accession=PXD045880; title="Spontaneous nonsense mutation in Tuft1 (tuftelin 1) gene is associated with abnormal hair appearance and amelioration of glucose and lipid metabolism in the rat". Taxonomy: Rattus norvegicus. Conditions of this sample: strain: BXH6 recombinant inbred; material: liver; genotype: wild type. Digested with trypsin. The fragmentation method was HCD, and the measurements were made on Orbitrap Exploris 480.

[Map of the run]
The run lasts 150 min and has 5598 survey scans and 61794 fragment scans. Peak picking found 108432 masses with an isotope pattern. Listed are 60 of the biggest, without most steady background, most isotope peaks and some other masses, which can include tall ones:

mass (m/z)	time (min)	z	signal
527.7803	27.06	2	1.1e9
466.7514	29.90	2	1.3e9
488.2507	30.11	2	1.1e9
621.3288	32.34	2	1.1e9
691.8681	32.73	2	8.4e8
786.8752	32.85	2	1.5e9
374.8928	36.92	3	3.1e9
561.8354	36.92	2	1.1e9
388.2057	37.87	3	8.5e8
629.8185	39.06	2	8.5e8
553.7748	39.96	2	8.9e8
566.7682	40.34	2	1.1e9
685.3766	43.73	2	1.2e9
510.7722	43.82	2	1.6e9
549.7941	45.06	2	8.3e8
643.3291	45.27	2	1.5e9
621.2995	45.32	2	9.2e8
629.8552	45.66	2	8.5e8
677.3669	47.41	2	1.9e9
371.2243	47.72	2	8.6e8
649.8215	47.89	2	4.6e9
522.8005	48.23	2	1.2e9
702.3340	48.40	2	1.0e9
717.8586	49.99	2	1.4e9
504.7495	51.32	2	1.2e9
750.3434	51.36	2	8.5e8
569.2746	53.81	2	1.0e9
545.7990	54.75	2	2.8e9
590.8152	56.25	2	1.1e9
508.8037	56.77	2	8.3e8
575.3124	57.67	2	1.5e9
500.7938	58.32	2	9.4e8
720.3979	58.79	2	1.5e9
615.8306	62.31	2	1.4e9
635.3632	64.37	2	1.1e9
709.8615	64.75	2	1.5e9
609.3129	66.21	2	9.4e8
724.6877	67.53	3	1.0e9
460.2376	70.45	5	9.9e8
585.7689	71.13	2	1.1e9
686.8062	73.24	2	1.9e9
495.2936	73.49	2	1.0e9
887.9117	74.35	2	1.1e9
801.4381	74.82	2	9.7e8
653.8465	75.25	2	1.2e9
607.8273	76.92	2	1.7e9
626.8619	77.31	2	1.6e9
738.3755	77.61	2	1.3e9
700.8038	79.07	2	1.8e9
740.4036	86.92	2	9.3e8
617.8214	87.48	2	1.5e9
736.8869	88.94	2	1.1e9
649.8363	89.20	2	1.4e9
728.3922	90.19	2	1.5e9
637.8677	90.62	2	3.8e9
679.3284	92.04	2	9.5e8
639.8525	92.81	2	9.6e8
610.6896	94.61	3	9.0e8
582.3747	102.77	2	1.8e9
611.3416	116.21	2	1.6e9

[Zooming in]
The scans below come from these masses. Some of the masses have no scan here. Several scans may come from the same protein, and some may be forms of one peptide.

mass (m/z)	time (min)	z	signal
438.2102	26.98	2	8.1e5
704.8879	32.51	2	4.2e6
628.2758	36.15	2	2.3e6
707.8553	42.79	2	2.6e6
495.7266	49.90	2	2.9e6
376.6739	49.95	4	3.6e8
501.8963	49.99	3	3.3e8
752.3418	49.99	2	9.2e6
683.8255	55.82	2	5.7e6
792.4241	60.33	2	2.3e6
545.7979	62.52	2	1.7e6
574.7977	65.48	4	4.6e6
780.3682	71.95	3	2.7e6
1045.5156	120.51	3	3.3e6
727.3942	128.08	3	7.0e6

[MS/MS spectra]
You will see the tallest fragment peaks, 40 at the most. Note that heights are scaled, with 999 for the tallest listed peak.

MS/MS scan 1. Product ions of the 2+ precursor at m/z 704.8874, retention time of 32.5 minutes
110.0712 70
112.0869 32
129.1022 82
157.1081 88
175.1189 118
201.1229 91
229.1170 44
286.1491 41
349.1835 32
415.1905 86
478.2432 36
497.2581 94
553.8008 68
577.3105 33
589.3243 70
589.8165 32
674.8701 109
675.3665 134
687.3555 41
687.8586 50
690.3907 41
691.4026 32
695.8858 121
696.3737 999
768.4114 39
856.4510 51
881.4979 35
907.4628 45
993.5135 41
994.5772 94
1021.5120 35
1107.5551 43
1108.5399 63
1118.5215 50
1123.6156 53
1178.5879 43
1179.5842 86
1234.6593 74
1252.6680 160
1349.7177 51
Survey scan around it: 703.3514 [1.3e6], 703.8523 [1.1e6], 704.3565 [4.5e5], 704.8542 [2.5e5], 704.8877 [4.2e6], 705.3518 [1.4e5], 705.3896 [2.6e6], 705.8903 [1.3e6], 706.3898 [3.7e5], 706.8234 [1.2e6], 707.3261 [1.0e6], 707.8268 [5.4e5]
Sequences that fit:
1. REELLSQHLAGR - confident
Source protein: Epiplakin 1 (Eppk1, A0A8I6AHY5)
Annotated peaks: 175.1189 = y(1), 768.4114 = y(7), 881.4979 = y(8), 994.5772 = y(9), 1123.6156 = y(10), 1252.6680 = y(11), 286.1491 = b(2), 415.1905 = b(3), 856.4510 = b(7), 993.5135 = b(8), 497.2581 = b(8)^2, 553.8008 = b(9)^2, 589.3243 = b(10)^2, 1234.6593 = b(11), 157.1081 = y(1)-18, 695.8858 = p-18^2, 696.3737 = p-17^2, 201.1229 = LS internal, 110.0712 = H immonium, 112.0869 = R-17 immonium

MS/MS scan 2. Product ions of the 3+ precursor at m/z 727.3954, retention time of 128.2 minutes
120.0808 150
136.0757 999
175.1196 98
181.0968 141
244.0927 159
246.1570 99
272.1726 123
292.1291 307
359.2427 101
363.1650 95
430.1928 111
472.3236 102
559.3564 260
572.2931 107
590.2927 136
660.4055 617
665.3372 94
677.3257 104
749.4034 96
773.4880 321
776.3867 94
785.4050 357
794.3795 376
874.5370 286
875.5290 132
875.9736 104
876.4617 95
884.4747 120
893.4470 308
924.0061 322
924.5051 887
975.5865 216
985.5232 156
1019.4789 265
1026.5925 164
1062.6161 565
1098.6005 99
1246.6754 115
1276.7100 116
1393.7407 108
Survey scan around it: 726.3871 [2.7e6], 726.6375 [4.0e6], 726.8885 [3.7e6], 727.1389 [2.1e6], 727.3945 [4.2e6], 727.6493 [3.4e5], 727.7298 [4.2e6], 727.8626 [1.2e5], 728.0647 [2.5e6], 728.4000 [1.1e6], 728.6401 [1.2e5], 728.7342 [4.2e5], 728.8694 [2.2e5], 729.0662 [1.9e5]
Sequences that fit:
1. YQAGGLSVQDVSTTLTSLLAR - confident
Source protein: Epiplakin 1 (Eppk1, A0A8I6AHY5)
Annotated peaks: 175.1196 = y(1), 246.1570 = y(2), 359.2427 = y(3), 472.3236 = y(4), 559.3564 = y(5), 660.4055 = y(6), 773.4880 = y(7), 874.5370 = y(8), 975.5865 = y(9), 1062.6161 = y(10), 1276.7100 = y(12), 292.1291 = b(2), 363.1650 = b(3), 590.2927 = b(6), 677.3257 = b(7), 776.3867 = b(8), 1019.4789 = b(10), 244.0927 = QD internal, 430.1928 = SVQD internal, 136.0757 = Y immonium

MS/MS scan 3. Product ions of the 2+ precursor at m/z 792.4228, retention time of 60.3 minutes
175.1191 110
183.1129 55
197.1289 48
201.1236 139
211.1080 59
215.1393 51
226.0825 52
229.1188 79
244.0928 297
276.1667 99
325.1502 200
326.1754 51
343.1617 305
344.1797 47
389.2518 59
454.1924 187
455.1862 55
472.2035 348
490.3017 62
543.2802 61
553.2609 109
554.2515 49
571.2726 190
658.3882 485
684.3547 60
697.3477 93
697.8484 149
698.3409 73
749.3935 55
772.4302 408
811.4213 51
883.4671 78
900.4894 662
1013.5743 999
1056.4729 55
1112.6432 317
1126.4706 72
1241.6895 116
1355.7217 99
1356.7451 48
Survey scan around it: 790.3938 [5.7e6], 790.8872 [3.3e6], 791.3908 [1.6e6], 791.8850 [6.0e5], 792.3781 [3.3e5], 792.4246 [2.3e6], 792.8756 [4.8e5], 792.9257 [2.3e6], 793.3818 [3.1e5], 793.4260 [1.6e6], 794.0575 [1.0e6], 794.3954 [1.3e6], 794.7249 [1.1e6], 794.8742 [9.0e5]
Sequences that fit:
1. EVNEVIQNPATITR - confident
Source protein: RBR-type E3 ubiquitin transferase (Arih1, A0A8I5ZSJ6)
Annotated peaks: 175.1191 = y(1), 276.1667 = y(2), 389.2518 = y(3), 490.3017 = y(4), 658.3882 = y(6), 772.4302 = y(7), 900.4894 = y(8), 1013.5743 = y(9), 1112.6432 = y(10), 1241.6895 = y(11), 1355.7217 = y(12), 229.1188 = b(2), 343.1617 = b(3), 472.2035 = b(4), 571.2726 = b(5), 684.3547 = b(6), 883.4671 = y(8)-17, 211.1080 = b(2)-18, 325.1502 = b(3)-18, 454.1924 = b(4)-18, 553.2609 = b(5)-18, 554.2515 = b(5)-17, 201.1236 = a(2), 543.2802 = a(5), 197.1289 = TI-18 internal, 215.1393 = TI internal, 226.0825 = NE-18 internal, 244.0928 = NE internal

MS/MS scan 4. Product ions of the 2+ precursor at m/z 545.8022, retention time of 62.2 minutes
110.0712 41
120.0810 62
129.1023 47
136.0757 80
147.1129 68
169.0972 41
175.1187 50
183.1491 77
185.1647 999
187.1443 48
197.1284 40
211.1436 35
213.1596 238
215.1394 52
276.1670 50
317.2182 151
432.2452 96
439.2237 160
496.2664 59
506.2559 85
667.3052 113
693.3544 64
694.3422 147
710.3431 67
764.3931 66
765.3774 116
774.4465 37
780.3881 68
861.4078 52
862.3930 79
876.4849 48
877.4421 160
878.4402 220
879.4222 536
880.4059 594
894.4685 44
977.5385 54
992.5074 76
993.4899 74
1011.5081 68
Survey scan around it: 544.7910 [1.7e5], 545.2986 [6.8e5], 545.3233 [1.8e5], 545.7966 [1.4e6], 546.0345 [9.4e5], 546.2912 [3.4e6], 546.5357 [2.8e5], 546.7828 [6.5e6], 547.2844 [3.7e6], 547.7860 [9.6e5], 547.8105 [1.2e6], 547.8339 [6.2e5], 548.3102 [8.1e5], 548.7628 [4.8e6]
Sequences that fit:
1. VINAFNDGLK - confident
Source protein: Hemoglobin subunit beta-1 (Hbb, P02091) (or a close relative)
Annotated peaks: 147.1129 = y(1), 317.2182 = y(3), 432.2452 = y(4), 693.3544 = y(6), 764.3931 = y(7), 878.4402 = y(8), 496.2664 = y(9)^2, 213.1596 = b(2), 129.1023 = y(1)-18, 861.4078 = y(8)-17, 185.1647 = a(2), 120.0810 = F immonium

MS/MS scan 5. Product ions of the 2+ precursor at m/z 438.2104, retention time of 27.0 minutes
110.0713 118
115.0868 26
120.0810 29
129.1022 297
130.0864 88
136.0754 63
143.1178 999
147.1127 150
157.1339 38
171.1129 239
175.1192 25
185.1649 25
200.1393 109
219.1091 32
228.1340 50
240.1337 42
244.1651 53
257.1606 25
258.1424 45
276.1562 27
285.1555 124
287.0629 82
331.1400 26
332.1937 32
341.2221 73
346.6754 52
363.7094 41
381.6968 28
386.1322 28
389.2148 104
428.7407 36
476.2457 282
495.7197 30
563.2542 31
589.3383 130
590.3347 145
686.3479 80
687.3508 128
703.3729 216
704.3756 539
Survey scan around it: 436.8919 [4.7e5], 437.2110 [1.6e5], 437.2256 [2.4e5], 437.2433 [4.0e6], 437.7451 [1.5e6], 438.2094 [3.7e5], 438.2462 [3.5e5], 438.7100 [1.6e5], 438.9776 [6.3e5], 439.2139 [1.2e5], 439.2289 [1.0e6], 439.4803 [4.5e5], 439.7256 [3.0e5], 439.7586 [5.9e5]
Sequences that fit:
1. C(+45.99)HVTIEK - probable
Source protein: RBR-type E3 ubiquitin transferase (Arih1, A0A8I5ZSJ6)
Annotated peaks: 147.1127 = y(1), 276.1562 = y(2), 363.7094 = y(6)^2, 287.0629 = b(2), 386.1322 = b(3), 129.1022 = y(1)-18, 130.0864 = y(1)-17, 258.1424 = y(2)-18, 110.0713 = H immonium

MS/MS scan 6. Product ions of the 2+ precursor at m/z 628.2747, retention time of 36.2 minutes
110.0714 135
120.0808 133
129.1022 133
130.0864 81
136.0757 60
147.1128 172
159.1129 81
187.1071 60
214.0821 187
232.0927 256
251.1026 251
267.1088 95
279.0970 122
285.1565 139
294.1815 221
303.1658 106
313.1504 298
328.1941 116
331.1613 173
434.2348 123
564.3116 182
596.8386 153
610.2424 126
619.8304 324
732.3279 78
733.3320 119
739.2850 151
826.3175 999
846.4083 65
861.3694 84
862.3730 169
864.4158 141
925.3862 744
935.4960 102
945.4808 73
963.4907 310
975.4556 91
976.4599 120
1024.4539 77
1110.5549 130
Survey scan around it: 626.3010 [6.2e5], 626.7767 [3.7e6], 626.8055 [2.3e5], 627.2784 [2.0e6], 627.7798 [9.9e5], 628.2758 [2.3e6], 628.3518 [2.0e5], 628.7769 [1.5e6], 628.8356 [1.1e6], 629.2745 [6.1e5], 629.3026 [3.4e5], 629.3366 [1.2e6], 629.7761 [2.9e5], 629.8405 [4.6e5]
Sequences that fit:
1. SGSVVSENTAC(+45.99)R - probable
Source protein: Ethanolamine-phosphate phospho-lyase (Etnppl, M0R7F6)
Annotated peaks: 610.2424 = y(5), 739.2850 = y(6), 826.3175 = y(7), 925.3862 = y(8), 1024.4539 = y(9), 232.0927 = b(3), 331.1613 = b(4), 214.0821 = b(3)-18, 313.1504 = b(4)-18, 303.1658 = a(4), 159.1129 = SV-28 internal, 187.1071 = SV internal

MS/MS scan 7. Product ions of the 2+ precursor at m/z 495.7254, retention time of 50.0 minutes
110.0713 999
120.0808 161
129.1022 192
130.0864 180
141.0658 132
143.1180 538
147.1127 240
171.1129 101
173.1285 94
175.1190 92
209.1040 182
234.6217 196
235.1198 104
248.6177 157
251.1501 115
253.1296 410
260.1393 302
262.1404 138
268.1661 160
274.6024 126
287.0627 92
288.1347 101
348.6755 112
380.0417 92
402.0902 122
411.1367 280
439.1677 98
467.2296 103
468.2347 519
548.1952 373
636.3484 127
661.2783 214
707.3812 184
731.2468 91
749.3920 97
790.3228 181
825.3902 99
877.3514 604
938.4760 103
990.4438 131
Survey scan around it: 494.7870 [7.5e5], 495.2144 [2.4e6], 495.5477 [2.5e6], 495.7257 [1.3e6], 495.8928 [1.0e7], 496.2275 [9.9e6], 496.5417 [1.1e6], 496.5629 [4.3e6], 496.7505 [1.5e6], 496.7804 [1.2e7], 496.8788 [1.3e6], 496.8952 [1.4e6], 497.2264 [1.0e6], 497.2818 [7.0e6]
Sequences that fit:
1. LSELHC(+45.99)DK - confident
Source protein: Hemoglobin subunit beta-1 (Hbb, P02091) (or a close relative)
Annotated peaks: 147.1127 = y(1), 262.1404 = y(2), 411.1367 = y(3), 548.1952 = y(4), 274.6024 = y(4)^2, 661.2783 = y(5), 790.3228 = y(6), 877.3514 = y(7), 129.1022 = y(1)-18, 130.0864 = y(1)-17, 173.1285 = a(2), 990.4438 = p, 251.1501 = LH internal, 287.0627 = HC(+45.99) internal, 402.0902 = HC(+45.99)D internal, 110.0713 = H immonium

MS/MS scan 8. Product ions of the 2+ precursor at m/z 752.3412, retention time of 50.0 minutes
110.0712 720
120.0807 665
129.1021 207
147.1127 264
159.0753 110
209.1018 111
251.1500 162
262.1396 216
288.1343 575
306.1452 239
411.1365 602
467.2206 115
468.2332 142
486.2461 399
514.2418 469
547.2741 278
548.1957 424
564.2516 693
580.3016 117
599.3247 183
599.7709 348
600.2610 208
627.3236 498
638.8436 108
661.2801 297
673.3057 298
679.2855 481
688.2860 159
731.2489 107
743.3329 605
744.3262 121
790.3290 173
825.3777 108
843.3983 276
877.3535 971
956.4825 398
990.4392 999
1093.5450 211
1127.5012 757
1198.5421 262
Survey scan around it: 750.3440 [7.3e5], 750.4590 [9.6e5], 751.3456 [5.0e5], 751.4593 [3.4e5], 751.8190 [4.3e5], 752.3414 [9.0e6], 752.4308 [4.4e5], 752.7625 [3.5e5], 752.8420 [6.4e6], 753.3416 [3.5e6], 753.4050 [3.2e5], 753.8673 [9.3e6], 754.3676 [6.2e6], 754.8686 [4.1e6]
Compared with scan 7, the neutral mass is about 513.23 Da heavier. The peaks in common include that scan's y(1), y(2), y(3), y(4), y(5), y(6) and y(7).
Sequences that fit:
1. GTFAHLSELHC(+45.99)DK - confident
Source protein: Hemoglobin subunit beta-1 (Hbb, P02091) (or a close relative)
Annotated peaks: 147.1127 = y(1), 262.1396 = y(2), 411.1365 = y(3), 548.1957 = y(4), 661.2801 = y(5), 790.3290 = y(6), 877.3535 = y(7), 990.4392 = y(8), 1127.5012 = y(9), 564.2516 = y(9)^2, 1198.5421 = y(10), 599.7709 = y(10)^2, 673.3057 = y(11)^2, 159.0753 = b(2), 306.1452 = b(3), 514.2418 = b(5), 627.3236 = b(6), 843.3983 = b(8), 956.4825 = b(9), 1093.5450 = b(10), 547.2741 = b(10)^2, 679.2855 = b(12)^2, 129.1021 = y(1)-18, 288.1343 = b(3)-18, 486.2461 = a(5), 743.3329 = p-18^2, 209.1018 = AH internal, 251.1500 = HL internal, 110.0712 = H immonium, 120.0807 = F immonium

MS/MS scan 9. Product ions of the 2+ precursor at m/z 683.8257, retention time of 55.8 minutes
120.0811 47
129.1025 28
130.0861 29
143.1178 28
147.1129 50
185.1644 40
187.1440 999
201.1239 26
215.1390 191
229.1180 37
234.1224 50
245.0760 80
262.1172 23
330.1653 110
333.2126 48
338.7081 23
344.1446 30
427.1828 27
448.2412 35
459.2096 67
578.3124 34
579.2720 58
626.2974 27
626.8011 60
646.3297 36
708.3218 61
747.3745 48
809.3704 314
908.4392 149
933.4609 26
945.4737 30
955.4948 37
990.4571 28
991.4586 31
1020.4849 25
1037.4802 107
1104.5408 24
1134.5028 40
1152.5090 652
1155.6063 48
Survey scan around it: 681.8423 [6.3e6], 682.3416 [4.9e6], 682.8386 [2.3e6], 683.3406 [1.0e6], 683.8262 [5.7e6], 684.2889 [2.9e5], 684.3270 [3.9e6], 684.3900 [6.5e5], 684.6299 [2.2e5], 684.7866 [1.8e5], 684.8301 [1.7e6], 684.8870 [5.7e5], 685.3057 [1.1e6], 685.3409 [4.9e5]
Sequences that fit:
1. TIDEVTEMDSVK - confident
Source protein: Epiplakin 1 (Eppk1, A0A8I6AHY5)
Annotated peaks: 147.1129 = y(1), 333.2126 = y(3), 448.2412 = y(4), 708.3218 = y(6), 809.3704 = y(7), 908.4392 = y(8), 1037.4802 = y(9), 1152.5090 = y(10), 215.1390 = b(2), 330.1653 = b(3), 459.2096 = b(4), 129.1025 = y(1)-18, 130.0861 = y(1)-17, 1134.5028 = y(10)-18, 187.1440 = a(2), 201.1239 = VT internal, 229.1180 = ID internal, 245.0760 = DE internal, 344.1446 = DEV internal

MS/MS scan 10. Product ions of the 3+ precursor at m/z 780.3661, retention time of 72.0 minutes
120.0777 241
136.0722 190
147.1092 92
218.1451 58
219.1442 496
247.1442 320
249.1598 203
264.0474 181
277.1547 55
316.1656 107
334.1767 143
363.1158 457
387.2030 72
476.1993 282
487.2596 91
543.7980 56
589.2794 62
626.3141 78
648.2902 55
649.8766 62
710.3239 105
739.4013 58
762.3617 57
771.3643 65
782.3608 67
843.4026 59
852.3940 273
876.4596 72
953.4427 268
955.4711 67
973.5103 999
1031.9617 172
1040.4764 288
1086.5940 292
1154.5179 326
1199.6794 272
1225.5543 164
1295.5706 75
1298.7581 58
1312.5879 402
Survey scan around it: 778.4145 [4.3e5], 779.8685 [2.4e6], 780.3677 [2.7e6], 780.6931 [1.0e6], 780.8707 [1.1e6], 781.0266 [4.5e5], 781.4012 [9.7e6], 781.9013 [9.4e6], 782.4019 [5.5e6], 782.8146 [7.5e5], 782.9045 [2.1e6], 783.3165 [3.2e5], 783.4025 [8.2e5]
Sequences that fit:
1. YLDC(+45.99)INNVAHVGHC(+45.99)HPEVVK - possible
Source protein: Ethanolamine-phosphate phospho-lyase (Etnppl, M0R7F6), if the peptide is right
Annotated peaks: 843.4026 = y(15)^2, 1031.9617 = y(18)^2, 277.1547 = b(2), 249.1598 = a(2)
Probably co-isolated: VFSANSTAAC(+45.99)TELAK [z=2] - 247.1442 = b(2), 334.1767 = b(3), 710.3239 = y(6), 852.3940 = y(8), 953.4427 = y(9), 1040.4764 = y(10), 1154.5179 = y(11), 1225.5543 = y(12), 1312.5879 = y(13)

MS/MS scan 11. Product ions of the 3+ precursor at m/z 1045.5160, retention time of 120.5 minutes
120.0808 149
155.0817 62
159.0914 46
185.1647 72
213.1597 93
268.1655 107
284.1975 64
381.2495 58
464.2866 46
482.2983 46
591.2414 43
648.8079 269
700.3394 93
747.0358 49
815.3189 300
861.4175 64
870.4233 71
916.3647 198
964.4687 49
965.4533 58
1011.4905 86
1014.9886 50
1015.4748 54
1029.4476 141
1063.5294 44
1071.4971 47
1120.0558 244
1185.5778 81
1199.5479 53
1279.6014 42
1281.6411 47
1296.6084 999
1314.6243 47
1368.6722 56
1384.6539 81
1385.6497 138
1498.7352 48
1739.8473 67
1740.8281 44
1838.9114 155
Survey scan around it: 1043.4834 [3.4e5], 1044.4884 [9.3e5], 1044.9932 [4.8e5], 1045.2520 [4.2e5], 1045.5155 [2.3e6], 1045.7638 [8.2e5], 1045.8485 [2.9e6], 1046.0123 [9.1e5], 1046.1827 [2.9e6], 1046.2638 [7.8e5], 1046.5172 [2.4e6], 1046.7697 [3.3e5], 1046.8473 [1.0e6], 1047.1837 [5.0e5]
Sequences that fit:
1. VLAEFDTPGHTLSWGAGVPGLLTPC(+45.99)YSGSR - probable
Source protein: Beta-hexosaminidase subunit alpha (Hexa, Q641X3)
Annotated peaks: 815.3189 = y(7), 916.3647 = y(8), 1029.4476 = y(9), 1199.5479 = y(11), 1296.6084 = y(12), 648.8079 = y(12)^2, 213.1597 = b(2), 284.1975 = b(3), 1281.6411 = b(12), 1368.6722 = b(13), 1739.8473 = b(17), 870.4233 = b(17)^2, 1838.9114 = b(18), 861.4175 = b(17)-18^2, 185.1647 = a(2), 155.0817 = PG internal, 268.1655 = PGL internal, 381.2495 = PGLL internal, 482.2983 = PGLLT internal, 120.0808 = F immonium, 159.0914 = W immonium

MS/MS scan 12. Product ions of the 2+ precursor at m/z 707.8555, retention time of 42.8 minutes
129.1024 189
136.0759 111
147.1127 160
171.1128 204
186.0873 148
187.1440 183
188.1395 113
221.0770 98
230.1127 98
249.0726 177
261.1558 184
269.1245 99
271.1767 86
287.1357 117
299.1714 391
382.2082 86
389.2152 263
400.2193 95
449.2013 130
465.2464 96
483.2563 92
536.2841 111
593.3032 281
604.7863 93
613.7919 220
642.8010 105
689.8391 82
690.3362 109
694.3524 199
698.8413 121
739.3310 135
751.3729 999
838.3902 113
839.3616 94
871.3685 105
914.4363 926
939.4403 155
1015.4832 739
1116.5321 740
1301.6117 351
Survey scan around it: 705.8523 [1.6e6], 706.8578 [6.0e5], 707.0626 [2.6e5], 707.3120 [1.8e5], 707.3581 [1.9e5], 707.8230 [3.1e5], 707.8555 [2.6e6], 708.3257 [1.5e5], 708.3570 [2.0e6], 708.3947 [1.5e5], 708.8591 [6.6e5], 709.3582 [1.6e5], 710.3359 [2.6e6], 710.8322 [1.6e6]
Sequences that fit:
1. IGQTTYGTGFGANK - confident
Source protein: Interferon-induced, double-stranded RNA-activated protein kinase (Eif2ak2, Q63184)
Annotated peaks: 147.1127 = y(1), 261.1558 = y(2), 389.2152 = y(4), 536.2841 = y(5), 593.3032 = y(6), 694.3524 = y(7), 751.3729 = y(8), 914.4363 = y(9), 1015.4832 = y(10), 1116.5321 = y(11), 1301.6117 = y(13), 171.1128 = b(2), 299.1714 = b(3), 400.2193 = b(4), 129.1024 = y(1)-18, 613.7919 = y(12)-18^2, 642.8010 = y(13)-17^2, 382.2082 = b(4)-18, 483.2563 = b(5)-18, 271.1767 = a(3), 698.8413 = p-18^2, 186.0873 = GQ internal, 230.1127 = QT internal, 269.1245 = GQT-18 internal, 287.1357 = GQT internal, 136.0759 = Y immonium

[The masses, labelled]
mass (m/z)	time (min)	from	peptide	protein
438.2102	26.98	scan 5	C(+45.99)HVTIEK	Arih1
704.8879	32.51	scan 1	REELLSQHLAGR	Eppk1
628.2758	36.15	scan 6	SGSVVSENTAC(+45.99)R	Etnppl
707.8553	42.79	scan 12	IGQTTYGTGFGANK	Eif2ak2
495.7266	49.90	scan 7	LSELHC(+45.99)DK	Hbb (or a close relative)
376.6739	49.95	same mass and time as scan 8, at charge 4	GTFAHLSELHC(+45.99)DK	Hbb (or a close relative)
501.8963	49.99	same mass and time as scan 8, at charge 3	GTFAHLSELHC(+45.99)DK	Hbb (or a close relative)
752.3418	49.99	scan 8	GTFAHLSELHC(+45.99)DK	Hbb (or a close relative)
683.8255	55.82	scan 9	TIDEVTEMDSVK	Eppk1
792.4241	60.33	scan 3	EVNEVIQNPATITR	Arih1
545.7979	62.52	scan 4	VINAFNDGLK	Hbb (or a close relative)
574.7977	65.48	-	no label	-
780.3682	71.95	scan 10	YLDC(+45.99)INNVAHVGHC(+45.99)HPEVVK (uncertain)	Etnppl, if the peptide is right
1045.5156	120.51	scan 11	VLAEFDTPGHTLSWGAGVPGLLTPC(+45.99)YSGSR	Hexa
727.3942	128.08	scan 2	YQAGGLSVQDVSTTLTSLLAR	Eppk1

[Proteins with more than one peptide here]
- Scans 1, 2 and 9: 3 peptides of Epiplakin 1 (Eppk1, A0A8I6AHY5). These scans cover residues 2483-2503, 2660-2671 and 2729-2740 of its 4488 residues.
- Scans 3 and 5: 2 peptides of RBR-type E3 ubiquitin transferase (Arih1, A0A8I5ZSJ6). These scans cover residues 117-130 and 345-351 of its 555 residues.
- Scans 4, 7 and 8: 3 peptides of Hemoglobin subunit beta-1 (Hbb, P02091). These scans cover residues 68-77 and 84-96 of its 147 residues. Each could also come from a close relative.